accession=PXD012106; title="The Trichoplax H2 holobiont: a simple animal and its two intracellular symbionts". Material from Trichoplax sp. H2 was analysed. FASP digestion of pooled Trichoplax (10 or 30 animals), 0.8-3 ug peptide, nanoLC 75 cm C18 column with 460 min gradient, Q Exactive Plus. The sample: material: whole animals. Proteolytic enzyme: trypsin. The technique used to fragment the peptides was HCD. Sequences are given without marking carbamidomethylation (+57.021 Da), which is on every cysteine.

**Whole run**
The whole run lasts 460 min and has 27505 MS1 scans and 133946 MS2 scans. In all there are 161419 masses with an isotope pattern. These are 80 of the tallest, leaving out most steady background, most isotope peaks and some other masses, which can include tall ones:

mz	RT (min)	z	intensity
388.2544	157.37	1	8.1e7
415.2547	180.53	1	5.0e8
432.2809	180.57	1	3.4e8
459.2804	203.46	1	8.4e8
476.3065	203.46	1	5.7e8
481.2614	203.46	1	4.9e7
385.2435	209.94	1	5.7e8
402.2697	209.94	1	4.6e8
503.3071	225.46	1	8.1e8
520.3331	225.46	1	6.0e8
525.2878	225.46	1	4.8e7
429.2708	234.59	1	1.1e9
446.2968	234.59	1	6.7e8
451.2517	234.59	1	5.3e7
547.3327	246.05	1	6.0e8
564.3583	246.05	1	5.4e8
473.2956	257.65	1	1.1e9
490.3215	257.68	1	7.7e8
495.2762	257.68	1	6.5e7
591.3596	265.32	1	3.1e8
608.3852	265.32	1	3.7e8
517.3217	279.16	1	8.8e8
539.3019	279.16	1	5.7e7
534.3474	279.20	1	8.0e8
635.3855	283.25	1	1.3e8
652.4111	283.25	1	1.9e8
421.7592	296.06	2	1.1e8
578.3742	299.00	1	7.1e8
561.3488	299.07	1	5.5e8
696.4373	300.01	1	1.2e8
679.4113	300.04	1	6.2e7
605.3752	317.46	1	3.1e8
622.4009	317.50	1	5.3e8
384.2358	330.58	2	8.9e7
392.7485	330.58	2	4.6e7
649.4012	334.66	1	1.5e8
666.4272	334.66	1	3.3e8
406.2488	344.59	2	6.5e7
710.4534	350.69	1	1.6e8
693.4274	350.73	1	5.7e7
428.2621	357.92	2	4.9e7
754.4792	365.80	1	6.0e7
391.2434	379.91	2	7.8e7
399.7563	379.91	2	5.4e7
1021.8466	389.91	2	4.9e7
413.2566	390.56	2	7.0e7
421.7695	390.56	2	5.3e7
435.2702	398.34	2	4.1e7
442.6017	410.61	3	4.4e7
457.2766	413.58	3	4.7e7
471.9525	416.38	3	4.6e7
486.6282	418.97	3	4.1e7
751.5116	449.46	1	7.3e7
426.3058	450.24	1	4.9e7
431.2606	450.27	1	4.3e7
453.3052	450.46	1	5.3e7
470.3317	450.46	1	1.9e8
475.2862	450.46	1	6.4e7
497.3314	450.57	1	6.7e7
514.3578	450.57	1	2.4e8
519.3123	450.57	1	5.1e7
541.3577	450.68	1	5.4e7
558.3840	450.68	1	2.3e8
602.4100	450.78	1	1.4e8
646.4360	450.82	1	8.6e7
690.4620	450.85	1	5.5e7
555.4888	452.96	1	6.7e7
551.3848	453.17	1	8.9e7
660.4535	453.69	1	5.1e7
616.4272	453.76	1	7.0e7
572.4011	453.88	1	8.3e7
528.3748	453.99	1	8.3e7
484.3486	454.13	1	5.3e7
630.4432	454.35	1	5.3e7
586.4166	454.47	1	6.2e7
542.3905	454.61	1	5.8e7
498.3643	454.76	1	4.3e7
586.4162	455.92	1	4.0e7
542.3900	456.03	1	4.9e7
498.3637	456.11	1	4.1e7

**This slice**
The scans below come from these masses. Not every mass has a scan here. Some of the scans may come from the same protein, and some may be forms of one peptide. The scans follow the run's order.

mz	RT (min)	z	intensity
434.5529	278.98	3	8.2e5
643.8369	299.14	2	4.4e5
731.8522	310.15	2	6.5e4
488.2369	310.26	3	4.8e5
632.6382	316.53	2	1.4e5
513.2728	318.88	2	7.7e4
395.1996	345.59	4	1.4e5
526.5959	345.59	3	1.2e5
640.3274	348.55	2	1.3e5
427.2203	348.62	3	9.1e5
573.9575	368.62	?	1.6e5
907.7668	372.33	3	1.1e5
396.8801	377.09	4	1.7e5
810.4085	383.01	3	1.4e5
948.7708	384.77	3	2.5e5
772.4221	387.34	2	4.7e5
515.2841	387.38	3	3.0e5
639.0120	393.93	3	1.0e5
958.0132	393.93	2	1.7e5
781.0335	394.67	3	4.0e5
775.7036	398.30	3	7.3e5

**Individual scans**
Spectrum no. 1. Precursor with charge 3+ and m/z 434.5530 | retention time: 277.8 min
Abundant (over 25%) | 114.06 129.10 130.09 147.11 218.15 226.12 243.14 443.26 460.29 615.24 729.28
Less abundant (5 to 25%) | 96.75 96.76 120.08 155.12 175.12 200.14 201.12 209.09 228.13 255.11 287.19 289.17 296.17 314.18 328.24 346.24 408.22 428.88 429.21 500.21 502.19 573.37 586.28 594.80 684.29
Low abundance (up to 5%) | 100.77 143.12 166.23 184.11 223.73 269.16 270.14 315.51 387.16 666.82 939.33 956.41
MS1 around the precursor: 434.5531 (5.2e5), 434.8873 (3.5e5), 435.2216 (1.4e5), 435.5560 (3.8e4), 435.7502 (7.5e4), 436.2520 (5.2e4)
Proposed sequence: (+42.01)-ADRDDNINKAK
Assignment confidence: almost certain
Protein: 14-3-3 protein epsilon (TRIADDRAFT_63383, B3S6H3, Trichoplax adhaerens)
Fragment assignments: 114.06 -> b1, 129.10 -> y1-H2O, 130.09 -> y1-NH3, 147.11 -> y1, 200.14 -> y2-H2O, 201.12 -> y2-NH3, 218.15 -> y2, 228.13 -> int. NI, 243.14 -> int. NK, 287.19 -> y5(2+), 314.18 -> int. NKA, 328.24 -> y3-H2O, 346.24 -> y3, 387.16 -> int. DRD, 428.88 -> parent-NH3(3+), 443.26 -> y4-NH3, 460.29 -> y4, 500.21 -> b4, 502.19 -> int. DRDD, 573.37 -> y5, 586.28 -> y10-NH3(2+), 594.80 -> y10(2+), 615.24 -> b5, 729.28 -> b6, 956.41 -> b8

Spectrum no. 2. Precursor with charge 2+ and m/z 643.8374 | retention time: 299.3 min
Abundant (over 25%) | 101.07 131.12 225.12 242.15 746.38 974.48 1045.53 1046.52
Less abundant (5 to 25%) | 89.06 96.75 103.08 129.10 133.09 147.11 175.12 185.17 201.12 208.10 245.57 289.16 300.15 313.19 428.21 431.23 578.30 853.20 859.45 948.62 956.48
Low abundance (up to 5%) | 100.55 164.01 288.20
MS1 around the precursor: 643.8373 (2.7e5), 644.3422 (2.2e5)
Proposed sequence: LQADISQLENR
Assignment confidence: almost certain
Protein: Leucine zipper transcription factor-like protein 1 (TRIADDRAFT_53552, B3RPI2, Trichoplax adhaerens)
Fragment assignments: 101.07 -> immonium Q, 175.12 -> y1, 201.12 -> int. IS, 225.12 -> b2-NH3, 242.15 -> b2, 289.16 -> y2, 300.15 -> int. ADI, 313.19 -> b3, 428.21 -> b4, 578.30 -> y10-H2O(2+), 746.38 -> y6, 859.45 -> y7, 956.48 -> y8-H2O, 974.48 -> y8, 1045.53 -> y9

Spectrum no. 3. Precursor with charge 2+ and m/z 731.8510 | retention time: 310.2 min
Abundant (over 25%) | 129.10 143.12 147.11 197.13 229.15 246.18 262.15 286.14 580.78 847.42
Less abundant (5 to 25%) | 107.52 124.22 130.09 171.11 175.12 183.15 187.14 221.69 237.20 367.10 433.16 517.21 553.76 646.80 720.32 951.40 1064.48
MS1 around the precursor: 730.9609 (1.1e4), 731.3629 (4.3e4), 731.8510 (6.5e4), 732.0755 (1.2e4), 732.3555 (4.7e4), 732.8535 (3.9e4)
Proposed sequence: AVDACVNDLKDSR
Assignment confidence: almost certain
Protein: Leucine zipper transcription factor-like protein 1 (TRIADDRAFT_53552, B3RPI2, Trichoplax adhaerens)
Fragment assignments: 143.12 -> a2, 171.11 -> b2, 175.12 -> y1, 262.15 -> y2, 286.14 -> b3, 517.21 -> b5, 553.76 -> y9(2+), 580.78 -> y10-NH3(2+), 646.80 -> y11(2+), 847.42 -> y7

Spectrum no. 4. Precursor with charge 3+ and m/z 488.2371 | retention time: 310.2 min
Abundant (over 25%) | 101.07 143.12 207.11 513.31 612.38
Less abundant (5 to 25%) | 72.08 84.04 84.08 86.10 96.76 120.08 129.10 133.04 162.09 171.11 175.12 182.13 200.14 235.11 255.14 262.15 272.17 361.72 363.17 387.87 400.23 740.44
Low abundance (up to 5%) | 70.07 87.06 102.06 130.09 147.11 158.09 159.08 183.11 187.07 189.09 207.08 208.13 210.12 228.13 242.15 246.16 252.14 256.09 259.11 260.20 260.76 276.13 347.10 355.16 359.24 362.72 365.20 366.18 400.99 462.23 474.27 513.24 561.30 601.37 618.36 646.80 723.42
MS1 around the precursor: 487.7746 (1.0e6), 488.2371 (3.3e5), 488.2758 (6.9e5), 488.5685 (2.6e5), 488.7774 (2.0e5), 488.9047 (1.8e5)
The same neutral mass as scan 3, at another charge and at about the same time. Shared peaks include scan 3's b2, y1, y2 and y11(2+).
Proposed sequence: AVDACVNDLKDSR
Assignment confidence: highly likely
Protein: Leucine zipper transcription factor-like protein 1 (TRIADDRAFT_53552, B3RPI2, Trichoplax adhaerens)
Fragment assignments: 72.08 -> immonium V, 84.08 -> immonium K-NH3, 86.10 -> immonium L/I, 87.06 -> immonium N, 133.04 -> immonium C(cam), 143.12 -> a2, 158.09 -> y1-NH3, 171.11 -> b2, 175.12 -> y1, 262.15 -> y2, 618.36 -> y5, 646.80 -> y11(2+)
Likely interfering peptide: SFQVIQPR/2 at m/z 487.77, with 235.11 -> b2, 272.17 -> y2, 363.17 -> b3, 400.23 -> y3, 462.23 -> b4, 513.31 -> y4, 612.38 -> y5, 740.44 -> y6

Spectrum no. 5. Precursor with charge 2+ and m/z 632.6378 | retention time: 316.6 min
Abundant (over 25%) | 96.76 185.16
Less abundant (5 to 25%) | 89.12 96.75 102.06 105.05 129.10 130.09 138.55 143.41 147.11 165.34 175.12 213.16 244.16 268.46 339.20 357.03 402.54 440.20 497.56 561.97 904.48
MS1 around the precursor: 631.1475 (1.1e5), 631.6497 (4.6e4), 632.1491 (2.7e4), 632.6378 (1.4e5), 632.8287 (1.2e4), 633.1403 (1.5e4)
Proposed sequence: none found

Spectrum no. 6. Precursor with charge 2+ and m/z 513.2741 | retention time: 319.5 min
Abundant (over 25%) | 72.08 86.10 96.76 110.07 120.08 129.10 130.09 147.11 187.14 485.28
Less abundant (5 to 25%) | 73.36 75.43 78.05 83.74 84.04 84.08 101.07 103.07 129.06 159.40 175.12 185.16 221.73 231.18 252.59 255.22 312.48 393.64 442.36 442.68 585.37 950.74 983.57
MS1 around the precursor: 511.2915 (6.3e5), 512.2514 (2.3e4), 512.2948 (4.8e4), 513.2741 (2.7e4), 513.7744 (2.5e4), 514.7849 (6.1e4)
Proposed sequence: unassigned

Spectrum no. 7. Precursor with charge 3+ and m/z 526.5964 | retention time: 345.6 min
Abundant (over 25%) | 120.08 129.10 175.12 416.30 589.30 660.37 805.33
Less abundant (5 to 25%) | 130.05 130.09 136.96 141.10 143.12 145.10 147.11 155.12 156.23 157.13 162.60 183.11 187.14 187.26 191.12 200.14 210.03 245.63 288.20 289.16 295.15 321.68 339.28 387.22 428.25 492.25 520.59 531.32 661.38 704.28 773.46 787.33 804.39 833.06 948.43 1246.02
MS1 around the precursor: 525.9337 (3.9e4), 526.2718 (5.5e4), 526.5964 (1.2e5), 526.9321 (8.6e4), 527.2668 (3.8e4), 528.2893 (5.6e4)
Proposed sequence: DRSESETLEDLRK
Assignment confidence: almost certain
Protein: Glycolipid transfer protein domain-containing protein (TRIADDRAFT_59251, B3S5A1, Trichoplax adhaerens)
Fragment assignments: 129.10 -> y1-H2O, 130.09 -> y1-NH3, 147.11 -> y1, 200.14 -> y3-NH3(2+), 321.68 -> y5-H2O(2+), 387.22 -> y6(2+), 416.30 -> y3, 520.59 -> parent-H2O(3+), 531.32 -> y4, 660.37 -> y5, 704.28 -> b6, 773.46 -> y6, 787.33 -> b7-H2O, 805.33 -> b7

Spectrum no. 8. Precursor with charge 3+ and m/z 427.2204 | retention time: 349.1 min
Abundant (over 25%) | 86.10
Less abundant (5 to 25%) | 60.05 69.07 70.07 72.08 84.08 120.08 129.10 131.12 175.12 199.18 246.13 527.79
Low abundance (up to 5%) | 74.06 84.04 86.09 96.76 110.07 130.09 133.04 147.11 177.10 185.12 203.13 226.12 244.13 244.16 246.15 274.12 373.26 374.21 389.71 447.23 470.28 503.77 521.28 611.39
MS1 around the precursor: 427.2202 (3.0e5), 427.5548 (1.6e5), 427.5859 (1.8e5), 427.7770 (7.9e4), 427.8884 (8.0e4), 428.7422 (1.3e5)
Proposed sequence: ICIDKEFQAR
Assignment confidence: almost certain
Protein: Uncharacterized protein (TRIADDRAFT_63589, B3RK89, Trichoplax adhaerens)
Fragment assignments: 84.04 -> immonium E-H2O, 84.08 -> immonium K-NH3, 86.10 -> immonium L/I, 120.08 -> immonium F, 133.04 -> immonium C(cam), 175.12 -> y1, 244.13 -> int. DK, 246.13 -> a2, 246.15 -> y2, 274.12 -> b2, 374.21 -> y3, 389.71 -> y6(2+), 447.23 -> y7(2+), 503.77 -> y8(2+), 521.28 -> y4

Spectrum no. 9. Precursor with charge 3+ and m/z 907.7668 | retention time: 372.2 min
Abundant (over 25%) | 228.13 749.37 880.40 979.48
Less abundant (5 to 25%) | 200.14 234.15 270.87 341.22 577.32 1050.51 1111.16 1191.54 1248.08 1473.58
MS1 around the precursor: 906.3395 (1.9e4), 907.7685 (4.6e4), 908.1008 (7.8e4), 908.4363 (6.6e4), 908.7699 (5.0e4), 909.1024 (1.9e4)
Proposed sequence: INLDENSSQLEKDNAAVMGDLTESK
Assignment confidence: highly likely
Protein: Leucine zipper transcription factor-like protein 1 (TRIADDRAFT_53552, B3RPI2, Trichoplax adhaerens)
Fragment assignments: 200.14 -> a2, 228.13 -> b2, 234.15 -> y2, 341.22 -> b3, 577.32 -> y5, 749.37 -> y7, 880.40 -> y8, 979.48 -> y9, 1050.51 -> y10

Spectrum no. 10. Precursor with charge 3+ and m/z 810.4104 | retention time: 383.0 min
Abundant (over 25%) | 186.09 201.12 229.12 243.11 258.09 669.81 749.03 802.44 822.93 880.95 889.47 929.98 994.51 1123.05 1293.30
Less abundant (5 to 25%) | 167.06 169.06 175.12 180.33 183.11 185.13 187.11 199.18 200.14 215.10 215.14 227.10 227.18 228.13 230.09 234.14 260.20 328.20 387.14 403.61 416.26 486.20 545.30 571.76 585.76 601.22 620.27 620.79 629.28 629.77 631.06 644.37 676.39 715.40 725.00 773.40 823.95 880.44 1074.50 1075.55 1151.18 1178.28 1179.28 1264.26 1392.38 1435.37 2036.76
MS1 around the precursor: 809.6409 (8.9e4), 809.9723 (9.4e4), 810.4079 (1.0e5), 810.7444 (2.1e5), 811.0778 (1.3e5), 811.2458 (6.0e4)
Proposed sequence: ALPCEVDVRDAQSVSSAVEAAVR
Assignment confidence: almost certain
Protein: Hydroxysteroid dehydrogenase-like protein 2 (TRIADDRAFT_58889, B3S3Y5, Trichoplax adhaerens)
Fragment assignments: 175.12 -> y1, 185.13 -> b2, 328.20 -> y3-NH3, 387.14 -> int. PCE, 416.26 -> y4, 486.20 -> int. PCEV, 545.30 -> y5, 601.22 -> int. PCEVD, 644.37 -> y6, 715.40 -> y7, 749.03 -> y21(3+), 773.40 -> y15(2+), 802.44 -> y8, 822.93 -> y16(2+), 880.44 -> y17(2+), 880.95 -> y17(2+) isotope, 889.47 -> y9, 929.98 -> y18(2+), 994.51 -> y19(2+), 1123.05 -> y21(2+)

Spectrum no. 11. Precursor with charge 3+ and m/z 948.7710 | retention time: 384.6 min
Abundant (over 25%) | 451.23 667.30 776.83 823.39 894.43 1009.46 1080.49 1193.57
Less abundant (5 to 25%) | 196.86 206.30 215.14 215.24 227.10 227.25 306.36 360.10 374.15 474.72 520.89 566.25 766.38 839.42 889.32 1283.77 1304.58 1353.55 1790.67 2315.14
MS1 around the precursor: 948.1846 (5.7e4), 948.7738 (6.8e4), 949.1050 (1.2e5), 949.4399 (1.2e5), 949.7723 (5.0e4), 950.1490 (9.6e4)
Proposed sequence: KAAEFTGNCTIDEDVLADAGVTDFER
Assignment confidence: highly likely
Protein: Hydroxysteroid dehydrogenase-like protein 2 (TRIADDRAFT_58889, B3S3Y5, Trichoplax adhaerens)
Fragment assignments: 215.14 -> int. TI, 360.10 -> int. DED, 451.23 -> y3, 566.25 -> y4, 667.30 -> y5, 766.38 -> y6, 776.83 -> b14(2+), 823.39 -> y7, 894.43 -> y8, 1009.46 -> y9, 1080.49 -> b10, 1193.57 -> b11

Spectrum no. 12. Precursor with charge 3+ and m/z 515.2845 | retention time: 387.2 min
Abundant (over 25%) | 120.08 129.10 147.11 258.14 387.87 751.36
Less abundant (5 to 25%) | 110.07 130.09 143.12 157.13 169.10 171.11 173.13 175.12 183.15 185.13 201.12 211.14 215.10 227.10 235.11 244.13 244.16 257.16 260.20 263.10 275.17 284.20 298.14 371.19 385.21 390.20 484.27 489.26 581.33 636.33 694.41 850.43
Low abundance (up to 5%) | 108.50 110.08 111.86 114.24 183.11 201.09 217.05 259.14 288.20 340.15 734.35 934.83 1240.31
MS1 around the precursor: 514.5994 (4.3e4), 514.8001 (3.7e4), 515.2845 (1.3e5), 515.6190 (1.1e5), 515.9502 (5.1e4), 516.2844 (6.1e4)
Proposed sequence: VALAEPLVDFVDQK
Assignment confidence: almost certain
Protein: type I protein arginine methyltransferase (TRIADDRAFT_49708, B3RLW0, Trichoplax adhaerens)
Fragment assignments: 120.08 -> immonium F, 129.10 -> y1-H2O, 130.09 -> y1-NH3, 143.12 -> a2, 147.11 -> y1, 157.13 -> int. AL-CO, 171.11 -> b2, 183.15 -> int. PL-CO, 185.13 -> int. AL, 201.09 -> int. AE, 211.14 -> int. PL, 215.10 -> int. VD, 227.10 -> int. EP, 235.11 -> int. DF-CO, 257.16 -> y2-H2O, 258.14 -> y2-NH3, 263.10 -> int. DF, 275.17 -> y2, 284.20 -> b3, 298.14 -> int. AEP, 385.21 -> int. ALAE, 390.20 -> y3, 484.27 -> b5, 489.26 -> y4, 581.33 -> b6, 636.33 -> y5, 694.41 -> b7, 751.36 -> y6, 850.43 -> y7

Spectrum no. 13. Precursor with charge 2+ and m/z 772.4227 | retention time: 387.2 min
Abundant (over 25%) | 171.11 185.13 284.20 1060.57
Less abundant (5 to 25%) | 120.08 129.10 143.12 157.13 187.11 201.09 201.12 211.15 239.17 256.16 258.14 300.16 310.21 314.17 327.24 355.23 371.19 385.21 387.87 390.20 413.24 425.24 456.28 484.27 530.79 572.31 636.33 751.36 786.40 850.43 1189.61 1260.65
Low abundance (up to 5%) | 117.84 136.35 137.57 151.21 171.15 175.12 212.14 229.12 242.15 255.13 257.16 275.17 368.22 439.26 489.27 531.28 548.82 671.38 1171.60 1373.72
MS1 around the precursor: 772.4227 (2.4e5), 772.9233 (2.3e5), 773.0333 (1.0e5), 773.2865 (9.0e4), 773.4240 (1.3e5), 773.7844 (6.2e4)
Same neutral mass as scan 12, at another charge and at about the same time. Shared peaks include that scan's b3, b5, y2, y3, y4, y5, y6 and y7.
Proposed sequence: VALAEPLVDFVDQK
Assignment confidence: almost certain
Protein: type I protein arginine methyltransferase (TRIADDRAFT_49708, B3RLW0, Trichoplax adhaerens)
Fragment assignments: 120.08 -> immonium F, 129.10 -> y1-H2O, 143.12 -> a2, 157.13 -> int. AL-CO, 171.11 -> b2, 185.13 -> int. AL, 201.09 -> int. AE, 211.15 -> int. PL, 256.16 -> int. ALA, 257.16 -> y2-H2O, 258.14 -> y2-NH3, 275.17 -> y2, 284.20 -> b3, 310.21 -> int. PLV, 314.17 -> int. LAE, 327.24 -> a4, 355.23 -> b4, 385.21 -> int. ALAE, 390.20 -> y3, 425.24 -> int. PLVD, 439.26 -> int. EPLV, 456.28 -> a5, 484.27 -> b5, 489.27 -> y4, 530.79 -> y9(2+), 572.31 -> int. PLVDF, 636.33 -> y5, 671.38 -> int. PLVDFV, 751.36 -> y6, 850.43 -> y7, 1060.57 -> y9, 1171.60 -> y10-H2O, 1189.61 -> y10, 1260.65 -> y11, 1373.72 -> y12

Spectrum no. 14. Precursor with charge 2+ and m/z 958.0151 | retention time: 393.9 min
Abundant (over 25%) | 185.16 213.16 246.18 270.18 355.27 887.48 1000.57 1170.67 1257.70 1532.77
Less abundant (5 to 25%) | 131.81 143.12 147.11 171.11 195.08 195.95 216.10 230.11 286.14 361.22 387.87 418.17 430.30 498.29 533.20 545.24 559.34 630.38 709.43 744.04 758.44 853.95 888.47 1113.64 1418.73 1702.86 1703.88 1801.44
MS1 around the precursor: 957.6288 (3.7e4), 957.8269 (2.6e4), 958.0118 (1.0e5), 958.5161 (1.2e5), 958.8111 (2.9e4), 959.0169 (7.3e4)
Proposed sequence: VIGIDCSGIIEQAEAIVK
Assignment confidence: almost certain
Protein: type I protein arginine methyltransferase (TRIADDRAFT_49708, B3RLW0, Trichoplax adhaerens)
Fragment assignments: 143.12 -> int. IG-CO, 147.11 -> y1, 171.11 -> int. IG, 185.16 -> a2, 213.16 -> b2, 246.18 -> y2, 270.18 -> b3, 286.14 -> int. GID, 418.17 -> int. CSGI, 430.30 -> y4, 498.29 -> b5, 559.34 -> y5, 630.38 -> y6, 758.44 -> y7, 887.48 -> y8, 1000.57 -> y9, 1170.67 -> y11, 1257.70 -> y12, 1532.77 -> y14, 1702.86 -> y16

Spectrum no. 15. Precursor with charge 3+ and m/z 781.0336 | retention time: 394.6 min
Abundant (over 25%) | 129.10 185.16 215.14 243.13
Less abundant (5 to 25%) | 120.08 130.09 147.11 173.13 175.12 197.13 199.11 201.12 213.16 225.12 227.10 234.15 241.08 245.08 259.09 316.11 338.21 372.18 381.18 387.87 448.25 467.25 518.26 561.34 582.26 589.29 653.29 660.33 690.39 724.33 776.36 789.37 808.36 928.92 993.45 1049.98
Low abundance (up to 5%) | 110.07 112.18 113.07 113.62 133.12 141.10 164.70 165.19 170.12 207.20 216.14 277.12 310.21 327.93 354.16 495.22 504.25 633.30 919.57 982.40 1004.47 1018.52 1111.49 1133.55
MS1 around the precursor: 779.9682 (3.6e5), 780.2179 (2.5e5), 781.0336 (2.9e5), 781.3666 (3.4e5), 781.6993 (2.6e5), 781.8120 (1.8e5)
Proposed sequence: ELLEEIARFEEEEAASNM(+15.99)SK
Assignment confidence: almost certain
Protein: Leucine zipper transcription factor-like protein 1 (TRIADDRAFT_53552, B3RPI2, Trichoplax adhaerens)
Fragment assignments: 120.08 -> immonium F, 129.10 -> y1-H2O, 130.09 -> y1-NH3, 147.11 -> y1, 215.14 -> a2, 216.14 -> a2 isotope, 225.12 -> b2-H2O, 234.15 -> y2, 241.08 -> int. EE-H2O, 243.13 -> b2, 259.09 -> int. EE, 277.12 -> int. FE, 338.21 -> b3-H2O, 354.16 -> y7-NH3(2+), 372.18 -> int. LEE, 381.18 -> y3, 467.25 -> b4-H2O, 495.22 -> y4, 518.26 -> y5-CH4SO, 582.26 -> y5, 589.29 -> y6-CH4SO, 653.29 -> y6, 724.33 -> y7, 789.37 -> y8-CH4SO, 928.92 -> y16(2+), 982.40 -> y9, 993.45 -> y17(2+), 1049.98 -> y18(2+)

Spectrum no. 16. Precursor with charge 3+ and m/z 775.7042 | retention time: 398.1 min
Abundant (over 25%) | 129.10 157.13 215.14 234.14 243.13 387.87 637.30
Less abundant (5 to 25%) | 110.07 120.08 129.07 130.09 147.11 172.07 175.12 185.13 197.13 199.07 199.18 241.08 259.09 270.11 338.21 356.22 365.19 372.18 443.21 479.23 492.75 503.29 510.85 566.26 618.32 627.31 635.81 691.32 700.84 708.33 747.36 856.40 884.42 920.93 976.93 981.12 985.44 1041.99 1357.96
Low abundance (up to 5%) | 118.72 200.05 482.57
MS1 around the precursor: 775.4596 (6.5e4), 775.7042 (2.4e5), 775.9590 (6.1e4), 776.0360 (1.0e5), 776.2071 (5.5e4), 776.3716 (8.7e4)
Compared with scan 15, the neutral mass is about 15.99 Da lighter. The peaks in common include scan 15's b2, y1 and y2. Shifted by that mass: scan 15's y3 to 365.19, y4 to 479.23, y5 to 566.26, y6 to 637.30, y7 to 708.33.
Proposed sequence: ELLEEIARFEEEEAASNMSK
Assignment confidence: almost certain
Protein: Leucine zipper transcription factor-like protein 1 (TRIADDRAFT_53552, B3RPI2, Trichoplax adhaerens)
Fragment assignments: 120.08 -> immonium F, 129.10 -> y1-H2O, 130.09 -> y1-NH3, 147.11 -> y1, 157.13 -> int. IA-CO, 185.13 -> int. IA, 215.14 -> a2, 234.14 -> y2, 241.08 -> int. EE-H2O, 243.13 -> b2, 259.09 -> int. EE, 338.21 -> b3-H2O, 356.22 -> b3, 365.19 -> y3, 372.18 -> int. LEE, 443.21 -> int. EEIA, 479.23 -> y4, 566.26 -> y5, 637.30 -> y6, 691.32 -> y7-NH3, 708.33 -> y7, 856.40 -> y15(2+), 920.93 -> y16(2+), 976.93 -> y17-NH3(2+), 985.44 -> y17(2+), 1041.99 -> y18(2+)

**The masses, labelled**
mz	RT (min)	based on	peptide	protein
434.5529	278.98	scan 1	(+42.01)-ADRDDNINKAK	14-3-3 protein epsilon (B3S6H3)
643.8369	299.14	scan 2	LQADISQLENR	Leucine zipper transcription factor-like protein 1 (B3RPI2)
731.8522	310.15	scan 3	AVDACVNDLKDSR	Leucine zipper transcription factor-like protein 1 (B3RPI2)
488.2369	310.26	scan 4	AVDACVNDLKDSR	Leucine zipper transcription factor-like protein 1 (B3RPI2)
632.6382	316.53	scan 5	no label	-
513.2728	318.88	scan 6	no label	-
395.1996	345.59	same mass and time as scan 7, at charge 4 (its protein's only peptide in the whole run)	DRSESETLEDLRK	Glycolipid transfer protein domain-containing protein (B3S5A1) (rests on one peptide)
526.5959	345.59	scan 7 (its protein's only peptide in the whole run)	DRSESETLEDLRK	Glycolipid transfer protein domain-containing protein (B3S5A1) (rests on one peptide)
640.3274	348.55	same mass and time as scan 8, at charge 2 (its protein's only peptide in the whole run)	ICIDKEFQAR	Uncharacterized protein (B3RK89) (rests on one peptide)
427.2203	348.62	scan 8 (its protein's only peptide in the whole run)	ICIDKEFQAR	Uncharacterized protein (B3RK89) (rests on one peptide)
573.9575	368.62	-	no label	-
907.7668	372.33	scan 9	INLDENSSQLEKDNAAVMGDLTESK	Leucine zipper transcription factor-like protein 1 (B3RPI2)
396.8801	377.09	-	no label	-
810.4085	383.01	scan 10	ALPCEVDVRDAQSVSSAVEAAVR	Hydroxysteroid dehydrogenase-like protein 2 (B3S3Y5)
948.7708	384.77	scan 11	KAAEFTGNCTIDEDVLADAGVTDFER	Hydroxysteroid dehydrogenase-like protein 2 (B3S3Y5)
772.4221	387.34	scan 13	VALAEPLVDFVDQK	type I protein arginine methyltransferase (B3RLW0)
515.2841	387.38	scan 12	VALAEPLVDFVDQK	type I protein arginine methyltransferase (B3RLW0)
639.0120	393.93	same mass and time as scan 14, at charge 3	VIGIDCSGIIEQAEAIVK	type I protein arginine methyltransferase (B3RLW0)
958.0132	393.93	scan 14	VIGIDCSGIIEQAEAIVK	type I protein arginine methyltransferase (B3RLW0)
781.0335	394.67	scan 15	ELLEEIARFEEEEAASNM(+15.99)SK	Leucine zipper transcription factor-like protein 1 (B3RPI2)
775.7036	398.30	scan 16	ELLEEIARFEEEEAASNMSK	Leucine zipper transcription factor-like protein 1 (B3RPI2)

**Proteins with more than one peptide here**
- Scans 2, 3, 4, 9, 15 and 16: 4 peptides of Leucine zipper transcription factor-like protein 1 (TRIADDRAFT_53552, B3RPI2, Trichoplax adhaerens). These scans cover residues 32-44, 99-129 and 230-254 of its 309 residues.
- Scans 10 and 11: 2 peptides of Hydroxysteroid dehydrogenase-like protein 2 (TRIADDRAFT_58889, B3S3Y5, Trichoplax adhaerens). These scans cover residues 67-89 and 234-259 of its 298 residues.
- Scans 12, 13 and 14: 2 peptides of type I protein arginine methyltransferase (TRIADDRAFT_49708, B3RLW0, Trichoplax adhaerens). These scans cover residues 65-82 and 181-194 of its 322 residues.